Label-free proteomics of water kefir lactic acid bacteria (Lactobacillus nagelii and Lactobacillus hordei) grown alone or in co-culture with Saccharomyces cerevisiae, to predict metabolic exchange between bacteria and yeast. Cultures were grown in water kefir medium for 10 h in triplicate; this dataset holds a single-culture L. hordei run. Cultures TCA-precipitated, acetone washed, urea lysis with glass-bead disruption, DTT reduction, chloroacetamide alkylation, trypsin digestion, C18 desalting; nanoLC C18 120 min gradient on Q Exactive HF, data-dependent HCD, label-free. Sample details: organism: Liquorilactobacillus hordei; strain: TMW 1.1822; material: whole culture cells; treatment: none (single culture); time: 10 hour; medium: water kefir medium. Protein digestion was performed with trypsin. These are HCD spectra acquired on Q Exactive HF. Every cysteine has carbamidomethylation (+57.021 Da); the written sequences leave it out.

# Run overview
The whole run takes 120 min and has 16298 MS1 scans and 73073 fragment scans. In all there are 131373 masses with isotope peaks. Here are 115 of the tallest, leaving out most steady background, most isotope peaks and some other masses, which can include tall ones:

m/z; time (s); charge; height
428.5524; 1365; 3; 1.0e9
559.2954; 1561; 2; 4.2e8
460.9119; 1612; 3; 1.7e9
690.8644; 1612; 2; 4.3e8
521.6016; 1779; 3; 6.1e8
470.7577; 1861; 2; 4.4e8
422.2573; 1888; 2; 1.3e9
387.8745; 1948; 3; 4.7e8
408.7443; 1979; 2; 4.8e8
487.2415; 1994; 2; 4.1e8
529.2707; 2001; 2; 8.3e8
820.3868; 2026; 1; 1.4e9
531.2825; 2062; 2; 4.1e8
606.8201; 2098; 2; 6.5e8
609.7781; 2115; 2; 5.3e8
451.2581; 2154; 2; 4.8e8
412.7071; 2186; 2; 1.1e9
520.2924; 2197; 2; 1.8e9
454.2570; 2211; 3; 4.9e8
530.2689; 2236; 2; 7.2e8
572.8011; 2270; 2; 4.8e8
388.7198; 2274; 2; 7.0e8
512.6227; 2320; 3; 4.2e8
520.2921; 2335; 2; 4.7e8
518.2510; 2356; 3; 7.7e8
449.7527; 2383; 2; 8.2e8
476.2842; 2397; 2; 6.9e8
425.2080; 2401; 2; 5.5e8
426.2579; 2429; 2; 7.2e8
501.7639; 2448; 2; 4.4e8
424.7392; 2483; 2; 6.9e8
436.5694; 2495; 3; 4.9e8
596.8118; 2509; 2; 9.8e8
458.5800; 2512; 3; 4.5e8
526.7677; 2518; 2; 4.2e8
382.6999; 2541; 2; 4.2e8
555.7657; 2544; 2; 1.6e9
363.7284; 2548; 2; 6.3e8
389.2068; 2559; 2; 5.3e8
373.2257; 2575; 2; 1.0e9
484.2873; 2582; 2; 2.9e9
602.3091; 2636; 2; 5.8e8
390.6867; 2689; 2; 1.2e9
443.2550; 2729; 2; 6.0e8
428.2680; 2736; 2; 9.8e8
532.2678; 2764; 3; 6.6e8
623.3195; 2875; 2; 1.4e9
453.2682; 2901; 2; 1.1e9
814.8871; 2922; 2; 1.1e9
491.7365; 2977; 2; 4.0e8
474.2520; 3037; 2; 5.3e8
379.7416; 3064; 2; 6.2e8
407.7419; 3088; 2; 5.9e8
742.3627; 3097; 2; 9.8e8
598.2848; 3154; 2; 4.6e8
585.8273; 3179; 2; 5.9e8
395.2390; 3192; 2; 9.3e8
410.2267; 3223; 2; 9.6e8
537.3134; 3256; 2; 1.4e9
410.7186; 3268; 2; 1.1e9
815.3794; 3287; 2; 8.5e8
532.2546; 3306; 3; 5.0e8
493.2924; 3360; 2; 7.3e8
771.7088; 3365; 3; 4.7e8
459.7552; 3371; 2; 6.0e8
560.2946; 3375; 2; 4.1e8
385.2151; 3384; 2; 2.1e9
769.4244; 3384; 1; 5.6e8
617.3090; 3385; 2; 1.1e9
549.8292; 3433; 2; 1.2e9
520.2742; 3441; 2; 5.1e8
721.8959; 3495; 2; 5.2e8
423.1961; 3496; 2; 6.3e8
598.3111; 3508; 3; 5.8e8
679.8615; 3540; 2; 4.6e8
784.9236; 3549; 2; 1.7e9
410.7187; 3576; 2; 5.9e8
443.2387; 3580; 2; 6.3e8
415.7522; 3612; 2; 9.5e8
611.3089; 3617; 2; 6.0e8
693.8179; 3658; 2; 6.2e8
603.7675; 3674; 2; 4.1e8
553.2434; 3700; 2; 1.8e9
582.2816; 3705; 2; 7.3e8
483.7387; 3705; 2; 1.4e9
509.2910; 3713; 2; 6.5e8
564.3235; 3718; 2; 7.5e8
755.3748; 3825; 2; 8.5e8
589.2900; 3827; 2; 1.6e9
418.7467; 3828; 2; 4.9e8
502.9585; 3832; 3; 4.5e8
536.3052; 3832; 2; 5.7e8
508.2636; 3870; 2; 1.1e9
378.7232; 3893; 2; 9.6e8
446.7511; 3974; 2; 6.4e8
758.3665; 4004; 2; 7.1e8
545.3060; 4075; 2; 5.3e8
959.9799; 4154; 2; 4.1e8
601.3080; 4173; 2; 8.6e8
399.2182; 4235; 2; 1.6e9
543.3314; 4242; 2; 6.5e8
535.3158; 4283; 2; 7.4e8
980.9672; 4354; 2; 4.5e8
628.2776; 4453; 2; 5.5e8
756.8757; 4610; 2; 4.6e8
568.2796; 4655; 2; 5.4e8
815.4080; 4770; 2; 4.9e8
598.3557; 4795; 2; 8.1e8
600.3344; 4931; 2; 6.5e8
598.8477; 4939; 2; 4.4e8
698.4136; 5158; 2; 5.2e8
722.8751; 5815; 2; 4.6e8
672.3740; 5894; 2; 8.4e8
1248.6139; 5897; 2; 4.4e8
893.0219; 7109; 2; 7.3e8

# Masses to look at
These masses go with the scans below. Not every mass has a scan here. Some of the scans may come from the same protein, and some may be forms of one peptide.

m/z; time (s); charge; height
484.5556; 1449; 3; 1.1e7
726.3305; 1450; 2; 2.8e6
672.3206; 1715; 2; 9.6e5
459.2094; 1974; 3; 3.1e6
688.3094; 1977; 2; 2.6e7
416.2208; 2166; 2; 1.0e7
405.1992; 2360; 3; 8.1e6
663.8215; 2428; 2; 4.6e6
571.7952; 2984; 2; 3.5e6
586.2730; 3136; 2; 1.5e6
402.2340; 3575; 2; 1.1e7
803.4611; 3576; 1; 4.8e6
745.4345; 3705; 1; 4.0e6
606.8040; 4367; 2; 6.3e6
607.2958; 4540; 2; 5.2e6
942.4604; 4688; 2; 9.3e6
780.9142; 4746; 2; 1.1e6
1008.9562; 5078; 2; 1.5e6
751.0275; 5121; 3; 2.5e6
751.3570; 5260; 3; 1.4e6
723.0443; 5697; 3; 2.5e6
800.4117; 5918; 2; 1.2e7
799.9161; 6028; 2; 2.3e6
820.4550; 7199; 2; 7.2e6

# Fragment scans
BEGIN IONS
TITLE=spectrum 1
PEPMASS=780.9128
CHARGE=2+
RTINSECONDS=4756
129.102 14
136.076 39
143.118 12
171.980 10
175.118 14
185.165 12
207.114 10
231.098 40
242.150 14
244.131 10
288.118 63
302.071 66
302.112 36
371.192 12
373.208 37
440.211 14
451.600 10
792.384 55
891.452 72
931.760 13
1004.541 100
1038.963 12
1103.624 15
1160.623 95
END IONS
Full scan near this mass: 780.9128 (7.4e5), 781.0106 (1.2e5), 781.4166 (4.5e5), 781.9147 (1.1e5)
Assignments:
175.118  y_1 +R
792.384  y_7
891.452  y_8 +V
1004.541  y_9 +I
1160.623  y_11 +GV
231.098  b_2 +TE
288.118  b_3 +G
440.211  b_5-H2O
Candidate: TEGIGVIVSNDTSLR (almost certain, 99%)
Source protein: dextransucrase (BSQ49_11535, A0A3S6QRM1, Liquorilactobacillus hordei)

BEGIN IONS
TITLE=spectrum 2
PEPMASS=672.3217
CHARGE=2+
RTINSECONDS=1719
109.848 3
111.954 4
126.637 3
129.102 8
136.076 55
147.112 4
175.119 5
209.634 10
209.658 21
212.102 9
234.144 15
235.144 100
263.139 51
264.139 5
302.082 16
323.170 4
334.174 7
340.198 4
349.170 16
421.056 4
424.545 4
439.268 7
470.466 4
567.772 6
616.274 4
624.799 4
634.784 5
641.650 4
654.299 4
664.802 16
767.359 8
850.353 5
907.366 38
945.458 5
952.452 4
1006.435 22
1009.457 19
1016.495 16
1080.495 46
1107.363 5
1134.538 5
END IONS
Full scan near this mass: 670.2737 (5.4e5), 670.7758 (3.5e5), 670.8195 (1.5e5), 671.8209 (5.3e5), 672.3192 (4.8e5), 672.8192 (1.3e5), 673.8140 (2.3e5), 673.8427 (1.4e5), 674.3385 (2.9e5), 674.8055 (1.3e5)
Assignments:
147.112  y_1 +K
234.144  y_2 +S
349.170  y_3 +D
767.359  y_7
1009.457  y_10 +GGQ
1080.495  y_11 +A
263.139  b_2 +YV
334.174  b_3 +A
129.102  y_1-H2O
945.458  y_10-CH4SO
1016.495  y_11-CH4SO
235.144  a_2
136.076  imm(Y)
Candidate: YVAGGQTM[Oxidation]AVDSK isolated at M+1 (almost certain, 99%)
Source protein: dextransucrase (BSQ49_11535, A0A3S6QRM1, Liquorilactobacillus hordei)

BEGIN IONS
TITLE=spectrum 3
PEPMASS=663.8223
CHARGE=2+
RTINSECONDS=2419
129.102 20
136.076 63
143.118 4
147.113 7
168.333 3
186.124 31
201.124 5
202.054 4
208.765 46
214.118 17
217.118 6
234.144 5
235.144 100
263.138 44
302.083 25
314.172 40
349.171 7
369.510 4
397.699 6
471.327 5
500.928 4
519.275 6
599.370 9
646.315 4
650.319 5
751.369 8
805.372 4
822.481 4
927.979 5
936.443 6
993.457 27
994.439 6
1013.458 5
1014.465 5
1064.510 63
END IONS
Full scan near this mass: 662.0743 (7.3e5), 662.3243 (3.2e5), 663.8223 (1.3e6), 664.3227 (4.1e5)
Assignments:
147.113  y_1 +K
234.144  y_2 +S
349.171  y_3 +D
519.275  y_5 +AV
650.319  y_6 +M
751.369  y_7 +T
936.443  y_9 +GQ
993.457  y_10 +G
1064.510  y_11 +A
263.138  b_2 +YV
129.102  y_1-H2O
217.118  y_2-NH3
235.144  a_2
136.076  imm(Y)
Candidate: YVAGGQTMAVDSK (almost certain, 99%)
Source protein: dextransucrase (BSQ49_11535, A0A3S6QRM1, Liquorilactobacillus hordei)

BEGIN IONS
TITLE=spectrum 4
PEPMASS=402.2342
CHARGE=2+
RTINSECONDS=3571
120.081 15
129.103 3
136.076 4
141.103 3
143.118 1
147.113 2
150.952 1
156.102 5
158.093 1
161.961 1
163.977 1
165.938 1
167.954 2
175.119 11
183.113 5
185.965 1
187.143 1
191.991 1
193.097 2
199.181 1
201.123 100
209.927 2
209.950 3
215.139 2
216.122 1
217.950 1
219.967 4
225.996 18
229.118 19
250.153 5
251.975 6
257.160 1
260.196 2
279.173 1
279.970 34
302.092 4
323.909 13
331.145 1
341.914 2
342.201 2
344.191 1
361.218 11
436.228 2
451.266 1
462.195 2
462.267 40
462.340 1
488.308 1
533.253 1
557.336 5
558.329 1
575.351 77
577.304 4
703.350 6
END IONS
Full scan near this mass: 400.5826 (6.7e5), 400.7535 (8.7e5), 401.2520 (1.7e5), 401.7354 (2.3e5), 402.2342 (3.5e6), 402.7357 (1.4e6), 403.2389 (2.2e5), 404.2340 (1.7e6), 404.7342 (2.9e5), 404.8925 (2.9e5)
Assignments:
175.119  y_1 +R
361.218  y_3 +SV
462.267  y_4 +T
575.351  y_5 +L
229.118  b_2 +DI
342.201  b_3 +L
158.093  y_1-NH3
257.160  y_2-NH3
344.191  y_3-NH3
557.336  y_5-H2O
558.329  y_5-NH3
279.173  y_5-H2O++
201.123  a_2
187.143  internal-LT-CO
215.139  internal-LT
Candidate: DILTSVR (highly likely, 90%)
Source protein: dextransucrase (BSQ49_11535, A0A3S6QRM1, Liquorilactobacillus hordei)

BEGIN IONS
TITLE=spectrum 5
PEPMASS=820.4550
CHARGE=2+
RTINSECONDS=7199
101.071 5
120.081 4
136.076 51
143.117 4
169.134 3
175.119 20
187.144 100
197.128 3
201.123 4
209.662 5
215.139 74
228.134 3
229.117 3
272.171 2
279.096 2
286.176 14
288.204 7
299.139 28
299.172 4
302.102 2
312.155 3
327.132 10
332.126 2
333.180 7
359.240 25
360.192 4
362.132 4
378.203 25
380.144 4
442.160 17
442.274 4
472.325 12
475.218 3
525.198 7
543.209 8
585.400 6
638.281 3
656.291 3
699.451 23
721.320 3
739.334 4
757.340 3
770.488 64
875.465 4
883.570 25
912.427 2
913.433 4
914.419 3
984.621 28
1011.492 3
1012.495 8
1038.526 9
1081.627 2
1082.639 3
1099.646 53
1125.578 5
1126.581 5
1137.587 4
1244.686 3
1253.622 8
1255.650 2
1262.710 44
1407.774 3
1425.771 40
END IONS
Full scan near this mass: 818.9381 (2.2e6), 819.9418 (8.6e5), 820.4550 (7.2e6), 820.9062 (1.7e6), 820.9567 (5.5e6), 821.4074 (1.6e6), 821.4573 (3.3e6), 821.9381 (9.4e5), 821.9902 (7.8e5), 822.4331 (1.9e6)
Assignments:
175.119  y_1 +R
288.204  y_2 +I
359.240  y_3 +A
472.325  y_4 +L
699.451  y_6 +NL
770.488  y_7 +A
883.570  y_8 +I
984.621  y_9 +T
1099.646  y_10 +D
1262.710  y_11 +Y
1425.771  y_12 +Y
215.139  b_2 +TI
378.203  b_3 +Y
656.291  b_5 +YD
757.340  b_6 +T
1081.627  y_10-H2O
1407.774  y_12-H2O
197.128  b_2-H2O
360.192  b_3-H2O
638.281  b_5-H2O
739.334  b_6-H2O
187.144  a_2
228.134  internal-NL
279.096  internal-YD
286.176  internal-TIA
299.139  internal-YY-CO
299.172  internal-IAN
327.132  internal-YY
362.132  internal-YDT-H2O
380.144  internal-YDT
442.160  internal-YYD
543.209  internal-YYDT
136.076  imm(Y)
Candidate: TIYYDTIANLLAIR (almost certain, 99%)
Source protein: dextransucrase (BSQ49_11535, A0A3S6QRM1, Liquorilactobacillus hordei)

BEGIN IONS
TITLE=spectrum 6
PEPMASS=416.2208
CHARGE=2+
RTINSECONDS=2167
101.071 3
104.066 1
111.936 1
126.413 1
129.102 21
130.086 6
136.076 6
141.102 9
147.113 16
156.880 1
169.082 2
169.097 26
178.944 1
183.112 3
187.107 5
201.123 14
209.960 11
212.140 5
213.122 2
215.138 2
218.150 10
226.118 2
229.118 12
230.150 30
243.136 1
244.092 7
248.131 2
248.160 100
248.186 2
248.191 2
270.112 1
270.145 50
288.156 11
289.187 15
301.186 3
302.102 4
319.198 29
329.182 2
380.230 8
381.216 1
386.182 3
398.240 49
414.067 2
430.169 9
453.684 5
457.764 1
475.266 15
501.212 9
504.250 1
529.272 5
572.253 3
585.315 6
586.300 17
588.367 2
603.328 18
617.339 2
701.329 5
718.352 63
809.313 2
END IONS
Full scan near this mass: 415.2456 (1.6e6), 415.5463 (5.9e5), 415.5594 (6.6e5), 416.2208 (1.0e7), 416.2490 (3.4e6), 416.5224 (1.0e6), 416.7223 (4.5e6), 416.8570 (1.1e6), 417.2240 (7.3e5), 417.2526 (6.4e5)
Assignments:
147.113  y_1 +K
218.150  y_2 +A
289.187  y_3 +A
475.266  y_4 +W
603.328  y_5 +Q
718.352  y_6 +D
229.118  b_2 +ID
129.102  y_1-H2O
130.086  y_1-NH3
586.300  y_5-NH3
701.329  y_6-NH3
201.123  a_2
329.182  a_3
386.182  internal-QWA
430.169  internal-DQW
501.212  internal-DQWA
101.071  imm(Q)
Candidate: IDQWAAK (almost certain, 99%)
Source protein: dextransucrase (BSQ49_11535, A0A3S6QRM1, Liquorilactobacillus hordei)

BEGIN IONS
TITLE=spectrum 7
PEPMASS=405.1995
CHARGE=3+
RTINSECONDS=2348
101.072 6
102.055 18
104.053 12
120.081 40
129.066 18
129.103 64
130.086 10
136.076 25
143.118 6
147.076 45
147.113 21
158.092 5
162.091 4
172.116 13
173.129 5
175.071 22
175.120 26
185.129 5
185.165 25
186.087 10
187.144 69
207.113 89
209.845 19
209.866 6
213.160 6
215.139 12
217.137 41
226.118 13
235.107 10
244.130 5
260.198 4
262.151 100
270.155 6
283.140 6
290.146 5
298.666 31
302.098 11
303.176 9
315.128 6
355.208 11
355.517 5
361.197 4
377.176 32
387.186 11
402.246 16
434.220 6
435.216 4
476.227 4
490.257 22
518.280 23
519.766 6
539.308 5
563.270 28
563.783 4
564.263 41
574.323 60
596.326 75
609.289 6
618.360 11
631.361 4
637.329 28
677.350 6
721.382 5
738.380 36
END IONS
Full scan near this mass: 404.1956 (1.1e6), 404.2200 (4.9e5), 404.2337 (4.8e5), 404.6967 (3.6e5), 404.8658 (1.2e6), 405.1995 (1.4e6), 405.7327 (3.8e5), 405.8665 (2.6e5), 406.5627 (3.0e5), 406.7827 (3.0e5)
Assignments:
175.120  y_1 +R
262.151  y_2 +S
377.176  y_3 +D
490.257  y_4 +L
637.329  y_5 +F
738.380  y_6 +T
519.766  y_9++ +GDK
563.270  y_10++ +S
175.071  b_2 +SS
476.227  b_9++
158.092  y_1-NH3
147.076  a_2
120.081  imm(F)
Candidate: SSGDKTFLDSR isolated at M+1 (almost certain, 99%)
Source protein: dextransucrase (BSQ49_11535, A0A3S6QRM1, Liquorilactobacillus hordei)

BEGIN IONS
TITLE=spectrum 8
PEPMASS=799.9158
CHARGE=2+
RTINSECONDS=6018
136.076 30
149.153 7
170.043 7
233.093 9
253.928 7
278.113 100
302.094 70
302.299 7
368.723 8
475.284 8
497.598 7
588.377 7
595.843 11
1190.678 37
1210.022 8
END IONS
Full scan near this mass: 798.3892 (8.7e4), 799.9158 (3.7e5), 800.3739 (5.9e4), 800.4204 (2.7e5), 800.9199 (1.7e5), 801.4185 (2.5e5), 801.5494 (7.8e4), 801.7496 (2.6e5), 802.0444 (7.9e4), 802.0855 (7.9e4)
Assignments:
475.284  y_4
588.377  y_5 +L
1190.678  y_11
595.843  y_11++
278.113  b_2 +YN
136.076  imm(Y)
Candidate: YNMPSAYALLLTNK (highly likely, 90%)
Source protein: dextransucrase (BSQ49_11535, A0A3S6QRM1, Liquorilactobacillus hordei)

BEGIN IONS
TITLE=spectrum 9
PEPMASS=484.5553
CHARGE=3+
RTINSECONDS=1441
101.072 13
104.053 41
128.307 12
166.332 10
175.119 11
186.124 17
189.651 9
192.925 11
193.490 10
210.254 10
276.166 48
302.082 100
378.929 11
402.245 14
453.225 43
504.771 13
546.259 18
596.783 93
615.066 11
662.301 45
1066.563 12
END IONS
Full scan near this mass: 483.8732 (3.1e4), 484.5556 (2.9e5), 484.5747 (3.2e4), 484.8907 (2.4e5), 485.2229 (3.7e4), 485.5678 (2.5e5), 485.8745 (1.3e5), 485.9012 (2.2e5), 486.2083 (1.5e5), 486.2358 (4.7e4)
Assignments:
175.119  y_1 +R
276.166  y_2 +T
453.225  y_8++
546.259  y_10++ +AD
596.783  y_11++ +T
662.301  y_12++ +M
101.072  a_2
104.053  imm(M)
Candidate: GAMTADDRGTAETR (highly likely, 90%)
Source protein: dextransucrase (BSQ49_11535, A0A3S6QRM1, Liquorilactobacillus hordei)

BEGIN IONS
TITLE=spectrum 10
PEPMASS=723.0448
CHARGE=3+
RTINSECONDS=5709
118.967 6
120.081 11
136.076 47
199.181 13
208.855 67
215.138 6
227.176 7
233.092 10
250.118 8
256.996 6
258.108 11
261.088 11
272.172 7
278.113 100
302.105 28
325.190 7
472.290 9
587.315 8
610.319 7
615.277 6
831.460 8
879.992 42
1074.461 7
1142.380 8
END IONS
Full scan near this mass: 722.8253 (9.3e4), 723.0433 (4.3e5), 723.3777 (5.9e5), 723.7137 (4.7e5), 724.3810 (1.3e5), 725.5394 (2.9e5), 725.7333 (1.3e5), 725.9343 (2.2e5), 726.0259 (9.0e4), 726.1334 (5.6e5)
Assignments:
272.172  y_2 +PR
472.290  y_4 +TV
587.315  y_5 +D
831.460  y_15++
879.992  y_16++ +P
278.113  b_2 +YN
261.088  b_2-NH3
250.118  a_2
199.181  internal-LL-CO
215.138  internal-LT
227.176  internal-LL
136.076  imm(Y)
Candidate: YNMPSAYALLLTNKDTVPR (highly likely, 90%)
Source protein: dextransucrase (BSQ49_11535, A0A3S6QRM1, Liquorilactobacillus hordei)

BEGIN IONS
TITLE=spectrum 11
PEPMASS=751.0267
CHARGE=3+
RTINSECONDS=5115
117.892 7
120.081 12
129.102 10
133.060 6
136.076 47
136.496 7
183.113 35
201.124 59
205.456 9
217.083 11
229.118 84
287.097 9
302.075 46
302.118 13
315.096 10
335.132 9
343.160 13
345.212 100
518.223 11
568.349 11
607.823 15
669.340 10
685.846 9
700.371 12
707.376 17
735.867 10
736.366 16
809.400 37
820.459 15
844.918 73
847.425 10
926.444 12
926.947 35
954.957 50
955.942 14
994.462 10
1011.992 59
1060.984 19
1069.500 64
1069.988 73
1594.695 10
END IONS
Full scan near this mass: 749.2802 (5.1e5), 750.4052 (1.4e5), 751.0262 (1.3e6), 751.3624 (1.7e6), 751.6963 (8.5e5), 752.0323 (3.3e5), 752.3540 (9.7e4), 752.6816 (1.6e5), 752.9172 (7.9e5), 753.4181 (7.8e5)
Assignments:
345.212  y_3 +PTK
707.376  y_7
820.459  y_8 +L
735.867  y_13++
809.400  y_14++ +F
844.918  y_15++ +A
926.444  y_16++ +Y
954.957  y_17++ +G
1011.992  y_18++ +N
1069.500  y_19++ +D
229.118  b_2 +ID
343.160  b_3 +N
129.102  y_1-H2O
1060.984  y_19-NH3++
201.124  a_2
217.083  internal-TD
287.097  internal-DNG
120.081  imm(F)
136.076  imm(Y)
736.366  y_13++ isotope
Candidate: IDNGYAFTDRYDLGFGTPTK (almost certain, 99%)
Source protein: dextransucrase (BSQ49_11535, A0A3S6QRM1, Liquorilactobacillus hordei)

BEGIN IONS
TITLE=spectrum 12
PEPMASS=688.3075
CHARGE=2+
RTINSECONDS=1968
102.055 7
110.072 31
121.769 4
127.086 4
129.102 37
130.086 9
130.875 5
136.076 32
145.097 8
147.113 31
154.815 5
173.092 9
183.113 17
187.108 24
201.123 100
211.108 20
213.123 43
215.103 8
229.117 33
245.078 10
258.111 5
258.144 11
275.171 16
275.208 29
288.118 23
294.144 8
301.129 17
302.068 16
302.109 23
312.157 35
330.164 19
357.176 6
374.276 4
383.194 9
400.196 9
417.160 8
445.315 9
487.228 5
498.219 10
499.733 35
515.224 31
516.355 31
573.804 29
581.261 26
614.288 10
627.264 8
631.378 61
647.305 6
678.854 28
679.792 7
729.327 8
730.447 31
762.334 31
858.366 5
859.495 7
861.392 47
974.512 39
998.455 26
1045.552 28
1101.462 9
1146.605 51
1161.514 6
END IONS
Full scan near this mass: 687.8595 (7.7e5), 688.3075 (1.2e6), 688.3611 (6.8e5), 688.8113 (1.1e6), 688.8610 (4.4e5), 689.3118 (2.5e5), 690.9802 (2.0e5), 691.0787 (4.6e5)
Assignments:
147.113  y_1 +K
275.171  y_2 +Q
647.305  y_5 +ENE
762.334  y_6 +D
861.392  y_7 +V
998.455  y_8 +H
499.733  y_8++
1161.514  y_9 +Y
581.261  y_9++
215.103  b_2 +DV
515.224  b_4 +YH
614.288  b_5 +V
729.327  b_6 +D
858.366  b_7 +E
1101.462  b_9 +NE
129.102  y_1-H2O
130.086  y_1-NH3
258.144  y_2-NH3
187.108  a_2
487.228  a_4
679.792  precursor-NH3++
400.196  internal-VYH
102.055  imm(E)
110.072  imm(H)
136.076  imm(Y)
Candidate: DVYHVDENEQK (almost certain, 99%)
Source protein: dextransucrase (BSQ49_11535, A0A3S6QRM1, Liquorilactobacillus hordei)

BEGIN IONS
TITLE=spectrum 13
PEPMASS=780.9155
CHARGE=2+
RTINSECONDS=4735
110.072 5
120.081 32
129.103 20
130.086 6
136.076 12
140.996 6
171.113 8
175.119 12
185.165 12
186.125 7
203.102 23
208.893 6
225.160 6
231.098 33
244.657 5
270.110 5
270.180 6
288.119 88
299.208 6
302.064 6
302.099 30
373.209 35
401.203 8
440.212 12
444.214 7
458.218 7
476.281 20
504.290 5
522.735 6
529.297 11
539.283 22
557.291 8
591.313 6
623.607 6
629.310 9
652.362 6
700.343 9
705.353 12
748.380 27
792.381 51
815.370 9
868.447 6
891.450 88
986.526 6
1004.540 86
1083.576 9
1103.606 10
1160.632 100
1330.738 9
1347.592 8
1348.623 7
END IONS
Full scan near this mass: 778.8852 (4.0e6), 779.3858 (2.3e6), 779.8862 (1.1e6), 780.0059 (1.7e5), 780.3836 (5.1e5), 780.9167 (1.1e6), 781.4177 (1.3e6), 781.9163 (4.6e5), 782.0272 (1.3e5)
Same precursor as scan 1 and at about the same time. Recurring here: scan 1's b_2, b_3, y_1, y_7, y_8, y_9 and y_11.
Assignments:
175.119  y_1 +R
476.281  y_4 +TSL
591.313  y_5 +D
705.353  y_6 +N
792.381  y_7 +S
891.450  y_8 +V
1004.540  y_9 +I
1103.606  y_10 +V
1160.632  y_11 +G
1330.738  y_13 +GI
231.098  b_2 +TE
288.119  b_3 +G
401.203  b_4 +I
458.218  b_5 +G
557.291  b_6 +V
986.526  y_9-H2O
270.110  b_3-H2O
440.212  b_5-H2O
539.283  b_6-H2O
652.362  b_7-H2O
203.102  a_2
373.209  a_4
529.297  a_6
171.113  internal-GI
270.180  internal-IGV
Candidate: TEGIGVIVSNDTSLR (almost certain, 99%)
Source protein: dextransucrase (BSQ49_11535, A0A3S6QRM1, Liquorilactobacillus hordei)

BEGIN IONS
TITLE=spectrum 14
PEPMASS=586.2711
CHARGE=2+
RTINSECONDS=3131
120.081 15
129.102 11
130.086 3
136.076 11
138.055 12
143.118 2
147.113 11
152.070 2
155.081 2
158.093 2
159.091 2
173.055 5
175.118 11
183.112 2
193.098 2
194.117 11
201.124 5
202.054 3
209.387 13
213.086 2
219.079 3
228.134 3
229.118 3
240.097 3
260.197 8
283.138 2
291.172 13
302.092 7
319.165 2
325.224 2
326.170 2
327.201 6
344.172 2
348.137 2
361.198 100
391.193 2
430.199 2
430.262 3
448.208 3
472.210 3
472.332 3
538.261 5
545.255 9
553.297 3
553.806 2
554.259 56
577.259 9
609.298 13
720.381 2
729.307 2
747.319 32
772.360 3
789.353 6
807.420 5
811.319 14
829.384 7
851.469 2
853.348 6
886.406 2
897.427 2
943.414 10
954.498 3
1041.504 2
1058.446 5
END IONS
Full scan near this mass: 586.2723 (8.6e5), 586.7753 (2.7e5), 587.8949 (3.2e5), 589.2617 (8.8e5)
Assignments:
175.118  y_1 +R
391.193  y_3 +TD
538.261  y_4 +F
609.298  y_5 +A
772.360  y_6 +Y
829.384  y_7 +G
1058.446  y_9 +DN
229.118  b_2 +ID
158.093  y_1-NH3
201.124  a_2
120.081  imm(F)
136.076  imm(Y)
Candidate: IDNGYAFTDR (almost certain, 99%)
Source protein: dextransucrase (BSQ49_11535, A0A3S6QRM1, Liquorilactobacillus hordei)

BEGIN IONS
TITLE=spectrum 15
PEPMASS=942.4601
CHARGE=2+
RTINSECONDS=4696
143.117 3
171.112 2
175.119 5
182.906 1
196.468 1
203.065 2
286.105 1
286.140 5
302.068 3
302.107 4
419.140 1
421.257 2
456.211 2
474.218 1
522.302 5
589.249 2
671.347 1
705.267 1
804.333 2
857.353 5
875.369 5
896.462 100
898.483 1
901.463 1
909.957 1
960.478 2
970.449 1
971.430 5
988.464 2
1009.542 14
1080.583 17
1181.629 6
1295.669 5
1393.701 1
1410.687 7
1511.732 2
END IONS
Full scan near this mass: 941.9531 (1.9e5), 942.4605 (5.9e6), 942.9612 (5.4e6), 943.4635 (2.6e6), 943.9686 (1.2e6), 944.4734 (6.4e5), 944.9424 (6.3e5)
Assignments:
175.119  y_1 +R
421.257  y_3 +FV
522.302  y_4 +T
896.462  y_7 +PNY
1009.542  y_8 +I
1080.583  y_9 +A
1181.629  y_10 +T
1295.669  y_11 +N
1410.687  y_12 +D
1511.732  y_13 +T
171.112  b_2 +AV
286.140  b_3 +D
474.218  b_5 +ST
589.249  b_6 +D
804.333  b_8 +NT
875.369  b_9 +A
988.464  b_10 +I
456.211  b_5-H2O
857.353  b_9-H2O
970.449  b_10-H2O
971.430  b_10-NH3
143.117  a_2
203.065  internal-DS
419.140  internal-DSTD
Candidate: AVDSTDNTAIPNYTFVR (almost certain, 99%)
Source protein: dextransucrase (BSQ49_11535, A0A3S6QRM1, Liquorilactobacillus hordei)

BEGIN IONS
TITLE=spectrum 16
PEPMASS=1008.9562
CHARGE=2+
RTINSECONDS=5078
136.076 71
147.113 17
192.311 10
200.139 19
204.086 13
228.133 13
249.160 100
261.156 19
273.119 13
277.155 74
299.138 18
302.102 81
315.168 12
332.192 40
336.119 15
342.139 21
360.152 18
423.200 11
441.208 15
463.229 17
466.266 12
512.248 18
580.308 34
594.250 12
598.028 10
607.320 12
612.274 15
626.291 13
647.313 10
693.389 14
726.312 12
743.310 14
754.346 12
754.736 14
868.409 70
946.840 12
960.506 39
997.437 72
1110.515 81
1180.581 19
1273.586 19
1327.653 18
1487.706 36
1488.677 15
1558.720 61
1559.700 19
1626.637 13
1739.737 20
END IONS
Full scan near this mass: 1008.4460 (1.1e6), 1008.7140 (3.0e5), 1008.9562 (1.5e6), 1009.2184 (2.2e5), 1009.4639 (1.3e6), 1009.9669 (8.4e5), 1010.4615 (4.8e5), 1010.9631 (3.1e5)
Assignments:
147.113  y_1 +K
261.156  y_2 +N
332.192  y_3 +A
463.229  y_4 +M
626.291  y_5 +Y
754.346  y_6 +Q
868.409  y_8 +GG
997.437  y_9 +E
1110.515  y_10 +L
1273.586  y_11 +Y
1739.737  y_15
277.155  b_2 +IY
612.274  b_5 +YGD
743.310  b_6 +M
315.168  y_3-NH3
594.250  b_5-H2O
249.160  a_2
336.119  internal-YGD
136.076  imm(Y)
Candidate: IYYGDMYLEGGQYMANK isolated at M+1 (highly likely, 90%)
Source protein: dextransucrase (BSQ49_11535, A0A3S6QRM1, Liquorilactobacillus hordei)

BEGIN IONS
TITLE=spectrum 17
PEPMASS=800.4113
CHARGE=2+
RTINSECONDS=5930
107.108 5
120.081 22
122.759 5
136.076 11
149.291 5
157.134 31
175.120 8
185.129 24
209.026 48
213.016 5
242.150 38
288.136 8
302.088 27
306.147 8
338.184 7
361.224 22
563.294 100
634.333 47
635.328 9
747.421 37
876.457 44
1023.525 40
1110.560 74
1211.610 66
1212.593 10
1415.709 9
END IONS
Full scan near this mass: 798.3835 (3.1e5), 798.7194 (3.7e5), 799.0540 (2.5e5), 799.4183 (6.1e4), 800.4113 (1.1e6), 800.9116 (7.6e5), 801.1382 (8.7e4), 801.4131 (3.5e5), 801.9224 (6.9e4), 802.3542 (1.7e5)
Assignments:
175.120  y_1 +R
338.184  y_2 +Y
563.294  y_4 +PQ
634.333  y_5 +A
747.421  y_6 +L
876.457  y_7 +E
1023.525  y_8 +F
1110.560  y_9 +S
1211.610  y_10 +T
1415.709  y_12 +GF
185.129  b_2 +AL
242.150  b_3 +G
157.134  a_2
288.136  internal-GFT-H2O
306.147  internal-GFT
120.081  imm(F)
136.076  imm(Y)
Candidate: ALGFTSFELAPQYR (almost certain, 99%)
Source protein: dextransucrase (BSQ49_11535, A0A3S6QRM1, Liquorilactobacillus hordei)

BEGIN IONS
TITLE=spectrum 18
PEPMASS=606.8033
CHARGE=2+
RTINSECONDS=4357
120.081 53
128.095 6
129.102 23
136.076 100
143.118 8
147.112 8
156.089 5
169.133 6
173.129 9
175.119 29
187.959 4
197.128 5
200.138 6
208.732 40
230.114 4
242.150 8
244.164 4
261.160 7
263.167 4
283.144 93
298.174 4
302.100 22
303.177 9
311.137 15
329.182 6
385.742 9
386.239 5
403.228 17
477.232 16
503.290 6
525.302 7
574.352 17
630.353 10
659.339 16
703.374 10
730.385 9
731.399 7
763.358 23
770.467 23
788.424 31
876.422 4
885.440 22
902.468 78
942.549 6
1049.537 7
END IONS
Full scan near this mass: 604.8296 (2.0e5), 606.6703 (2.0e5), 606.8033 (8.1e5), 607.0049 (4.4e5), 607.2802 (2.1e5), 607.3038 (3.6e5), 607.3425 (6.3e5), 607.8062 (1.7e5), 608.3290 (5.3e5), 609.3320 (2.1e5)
Assignments:
175.119  y_1 +R
403.228  y_3 +LD
630.353  y_5 +NI
731.399  y_6 +T
788.424  y_7 +G
902.468  y_8 +N
1049.537  y_9 +F
311.137  b_2 +YF
885.440  y_8-NH3
283.144  a_2
329.182  internal-TNI
120.081  imm(F)
136.076  imm(Y)
Candidate: YFNGTNILDR (almost certain, 99%)
Source protein: dextransucrase (BSQ49_11535, A0A3S6QRM1, Liquorilactobacillus hordei)

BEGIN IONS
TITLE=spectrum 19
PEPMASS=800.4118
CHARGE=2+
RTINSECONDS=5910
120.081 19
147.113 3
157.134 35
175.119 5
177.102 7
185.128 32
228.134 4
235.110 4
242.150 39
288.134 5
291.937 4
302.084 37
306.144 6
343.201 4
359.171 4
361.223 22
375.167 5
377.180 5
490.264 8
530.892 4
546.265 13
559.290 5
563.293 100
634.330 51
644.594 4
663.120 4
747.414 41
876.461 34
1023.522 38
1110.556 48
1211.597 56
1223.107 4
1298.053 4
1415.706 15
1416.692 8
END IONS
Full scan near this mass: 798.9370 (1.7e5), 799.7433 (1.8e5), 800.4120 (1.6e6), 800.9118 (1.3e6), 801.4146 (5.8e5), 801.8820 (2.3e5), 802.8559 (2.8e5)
Same precursor as scan 17 and at about the same time. The peaks in common include that scan's y_4, y_5, y_6, y_7, y_8, y_9, y_10 and y_12.
Assignments:
175.119  y_1 +R
563.293  y_4 +PQY
634.330  y_5 +A
747.414  y_6 +L
876.461  y_7 +E
1023.522  y_8 +F
1110.556  y_9 +S
1211.597  y_10 +T
1415.706  y_12 +GF
185.128  b_2 +AL
242.150  b_3 +G
490.264  b_5 +FT
546.265  y_4-NH3
559.290  b_6-H2O
157.134  a_2
235.110  internal-SF
288.134  internal-GFT-H2O
306.144  internal-GFT
120.081  imm(F)
Candidate: ALGFTSFELAPQYR (almost certain, 99%)
Source protein: dextransucrase (BSQ49_11535, A0A3S6QRM1, Liquorilactobacillus hordei)

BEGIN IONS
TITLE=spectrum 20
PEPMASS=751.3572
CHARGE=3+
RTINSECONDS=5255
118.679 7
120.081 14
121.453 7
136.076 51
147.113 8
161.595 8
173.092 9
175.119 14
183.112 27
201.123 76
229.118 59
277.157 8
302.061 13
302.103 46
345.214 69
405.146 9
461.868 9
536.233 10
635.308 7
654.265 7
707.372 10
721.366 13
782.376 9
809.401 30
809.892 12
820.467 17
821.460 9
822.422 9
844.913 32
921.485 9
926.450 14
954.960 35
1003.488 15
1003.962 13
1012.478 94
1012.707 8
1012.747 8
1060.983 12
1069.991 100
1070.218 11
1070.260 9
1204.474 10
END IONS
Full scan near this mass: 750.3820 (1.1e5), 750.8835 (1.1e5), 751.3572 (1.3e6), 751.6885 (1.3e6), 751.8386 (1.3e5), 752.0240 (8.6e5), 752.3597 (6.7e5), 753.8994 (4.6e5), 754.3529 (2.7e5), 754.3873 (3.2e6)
Relative to scan 11, the neutral mass is about 0.99 Da heavier. Recurring here: scan 11's b_2, y_3, y_7, y_8, y_14++, y_15++, y_16++ and y_17++. Moved by the same mass, divided by the ion's charge: scan 11's y_18++ to 1012.478, y_19++ to 1069.991.
Assignments:
147.113  y_1 +K
345.214  y_3 +PT
707.372  y_7
820.467  y_8 +L
809.401  y_14++
844.913  y_15++ +A
926.450  y_16++ +Y
954.960  y_17++ +G
1012.478  y_18++ +N[Deamidated]
1069.991  y_19++ +D
229.118  b_2 +ID
1003.962  y_18-NH3++
1060.983  y_19-H2O++
201.123  a_2
120.081  imm(F)
136.076  imm(Y)
Candidate: IDN[Deamidated]GYAFTDRYDLGFGTPTK (highly likely, 90%)
Source protein: dextransucrase (BSQ49_11535, A0A3S6QRM1, Liquorilactobacillus hordei)

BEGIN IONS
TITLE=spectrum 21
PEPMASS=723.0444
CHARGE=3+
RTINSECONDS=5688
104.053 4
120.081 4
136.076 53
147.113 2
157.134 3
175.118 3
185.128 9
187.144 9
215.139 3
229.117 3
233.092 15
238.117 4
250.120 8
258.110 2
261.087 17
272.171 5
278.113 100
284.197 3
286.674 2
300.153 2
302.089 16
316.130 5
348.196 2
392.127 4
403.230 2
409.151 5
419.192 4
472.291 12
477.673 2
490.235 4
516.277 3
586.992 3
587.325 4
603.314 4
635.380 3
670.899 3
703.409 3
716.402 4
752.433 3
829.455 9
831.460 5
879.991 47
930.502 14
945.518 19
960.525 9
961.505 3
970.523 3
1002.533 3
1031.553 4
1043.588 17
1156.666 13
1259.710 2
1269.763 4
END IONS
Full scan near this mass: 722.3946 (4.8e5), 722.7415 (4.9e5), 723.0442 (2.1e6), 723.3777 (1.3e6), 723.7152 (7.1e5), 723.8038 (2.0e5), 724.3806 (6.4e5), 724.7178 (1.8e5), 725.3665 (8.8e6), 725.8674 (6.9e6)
The same precursor as scan 10 and at about the same time. Recurring here: scan 10's b_2, y_2, y_4, y_5, y_15++ and y_16++.
Assignments:
175.118  y_1 +R
272.171  y_2 +P
472.291  y_4 +TV
587.325  y_5 +D
829.455  y_7 +NK
930.502  y_8 +T
1043.588  y_9 +L
1156.666  y_10 +L
1269.763  y_11 +L
635.380  y_11++
670.899  y_12++ +A
752.433  y_13++ +Y
831.460  y_15++ +SA
879.991  y_16++ +P
945.518  y_17++ +M
1002.533  y_18++ +N
278.113  b_2 +YN
409.151  b_3 +M
261.087  b_2-NH3
392.127  b_3-NH3
250.120  a_2
157.134  internal-AL-CO
185.128  internal-AL
187.144  internal-LT-CO
215.139  internal-LT
419.192  internal-PSAY
603.314  internal-PSAYAL
104.053  imm(M)
136.076  imm(Y)
Candidate: YNMPSAYALLLTNKDTVPR (almost certain, 99%)
Source protein: dextransucrase (BSQ49_11535, A0A3S6QRM1, Liquorilactobacillus hordei)

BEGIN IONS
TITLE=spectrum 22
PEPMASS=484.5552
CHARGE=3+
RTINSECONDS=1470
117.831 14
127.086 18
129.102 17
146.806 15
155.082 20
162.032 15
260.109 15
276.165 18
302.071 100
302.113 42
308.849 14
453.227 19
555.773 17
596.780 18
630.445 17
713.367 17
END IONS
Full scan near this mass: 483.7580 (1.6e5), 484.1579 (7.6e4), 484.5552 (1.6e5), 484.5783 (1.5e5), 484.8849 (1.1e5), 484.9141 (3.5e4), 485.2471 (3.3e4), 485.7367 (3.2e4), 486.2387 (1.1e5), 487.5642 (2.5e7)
The same precursor as scan 9 and at about the same time. Recurring here: scan 9's y_2, y_8++ and y_11++.
Assignments:
276.165  y_2 +TR
453.227  y_8++
596.780  y_11++ +TAD
260.109  b_3 +GAM
Candidate: GAMTADDRGTAETR (about even, 60%)
Source protein: dextransucrase (BSQ49_11535, A0A3S6QRM1, Liquorilactobacillus hordei), if the peptide is right

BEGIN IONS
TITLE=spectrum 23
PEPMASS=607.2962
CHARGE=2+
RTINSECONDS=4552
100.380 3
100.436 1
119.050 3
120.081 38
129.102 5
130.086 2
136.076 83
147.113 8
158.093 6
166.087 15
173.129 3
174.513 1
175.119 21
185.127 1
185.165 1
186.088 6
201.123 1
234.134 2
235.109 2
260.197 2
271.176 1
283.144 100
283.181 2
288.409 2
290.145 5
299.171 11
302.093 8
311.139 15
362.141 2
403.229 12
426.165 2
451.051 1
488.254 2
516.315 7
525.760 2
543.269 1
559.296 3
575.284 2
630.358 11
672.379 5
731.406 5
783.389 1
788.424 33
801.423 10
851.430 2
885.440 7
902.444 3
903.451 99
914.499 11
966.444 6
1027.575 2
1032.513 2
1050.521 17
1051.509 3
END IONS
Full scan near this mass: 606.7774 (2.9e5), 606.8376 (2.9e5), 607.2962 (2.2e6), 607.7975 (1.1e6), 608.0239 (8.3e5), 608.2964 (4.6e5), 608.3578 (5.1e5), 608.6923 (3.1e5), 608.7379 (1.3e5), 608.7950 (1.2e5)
Compared with scan 18, this peptide measures about 0.99 Da heavier. Recurring here: scan 18's b_2, y_1, y_3, y_5, y_6 and y_7. Moved by the same mass: scan 18's y_8 to 903.451, y_9 to 1050.521.
Assignments:
175.119  y_1 +R
290.145  y_2 +D
403.229  y_3 +L
516.315  y_4 +I
630.358  y_5 +N
731.406  y_6 +T
788.424  y_7 +G
903.451  y_8 +N[Deamidated]
1050.521  y_9 +F
525.760  y_9++
311.139  b_2 +YF
426.165  b_3 +N[Deamidated]
158.093  y_1-NH3
885.440  y_8-H2O
1032.513  y_9-H2O
283.144  a_2
120.081  imm(F)
136.076  imm(Y)
Candidate: YFN[Deamidated]GTNILDR (almost certain, 99%)
Source protein: dextransucrase (BSQ49_11535, A0A3S6QRM1, Liquorilactobacillus hordei)

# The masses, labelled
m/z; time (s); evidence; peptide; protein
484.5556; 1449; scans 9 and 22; GAMTADDRGTAETR; dextransucrase (A0A3S6QRM1)
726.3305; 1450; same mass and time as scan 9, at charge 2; GAMTADDRGTAETR; dextransucrase (A0A3S6QRM1)
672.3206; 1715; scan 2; YVAGGQTM[Oxidation]AVDSK isolated at M+1; dextransucrase (A0A3S6QRM1)
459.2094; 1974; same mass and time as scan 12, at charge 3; DVYHVDENEQK; dextransucrase (A0A3S6QRM1)
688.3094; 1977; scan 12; DVYHVDENEQK; dextransucrase (A0A3S6QRM1)
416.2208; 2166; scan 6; IDQWAAK; dextransucrase (A0A3S6QRM1)
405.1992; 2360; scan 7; SSGDKTFLDSR isolated at M+1; dextransucrase (A0A3S6QRM1)
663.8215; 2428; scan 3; YVAGGQTMAVDSK; dextransucrase (A0A3S6QRM1)
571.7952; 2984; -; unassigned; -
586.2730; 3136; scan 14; IDNGYAFTDR; dextransucrase (A0A3S6QRM1)
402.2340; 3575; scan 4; DILTSVR; dextransucrase (A0A3S6QRM1)
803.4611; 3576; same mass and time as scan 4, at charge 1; DILTSVR; dextransucrase (A0A3S6QRM1)
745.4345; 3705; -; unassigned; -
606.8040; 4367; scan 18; YFNGTNILDR; dextransucrase (A0A3S6QRM1)
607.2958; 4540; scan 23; YFN[Deamidated]GTNILDR; dextransucrase (A0A3S6QRM1)
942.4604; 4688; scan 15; AVDSTDNTAIPNYTFVR; dextransucrase (A0A3S6QRM1)
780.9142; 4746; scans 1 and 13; TEGIGVIVSNDTSLR; dextransucrase (A0A3S6QRM1)
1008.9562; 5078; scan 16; IYYGDMYLEGGQYMANK isolated at M+1; dextransucrase (A0A3S6QRM1)
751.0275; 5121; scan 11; IDNGYAFTDRYDLGFGTPTK; dextransucrase (A0A3S6QRM1)
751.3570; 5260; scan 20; IDN[Deamidated]GYAFTDRYDLGFGTPTK; dextransucrase (A0A3S6QRM1)
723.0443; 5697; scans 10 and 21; YNMPSAYALLLTNKDTVPR; dextransucrase (A0A3S6QRM1)
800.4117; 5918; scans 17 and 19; ALGFTSFELAPQYR; dextransucrase (A0A3S6QRM1)
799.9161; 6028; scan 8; YNMPSAYALLLTNK; dextransucrase (A0A3S6QRM1)
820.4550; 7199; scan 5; TIYYDTIANLLAIR; dextransucrase (A0A3S6QRM1)

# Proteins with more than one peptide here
- Scans 1, 2, 3, 4, 5, 6, 7, 8, 9, 10, 11, 12, 13, 14, 15, 16, 17, 18, 19, 20, 21 and 23: 16 peptides of dextransucrase (BSQ49_11535, A0A3S6QRM1, Liquorilactobacillus hordei). These scans cover residues 456-466, 529-545, 596-645, 648-667, 671-699, 852-896 and 1004-1020 of its 1058 residues. Scan 22 may belong here too.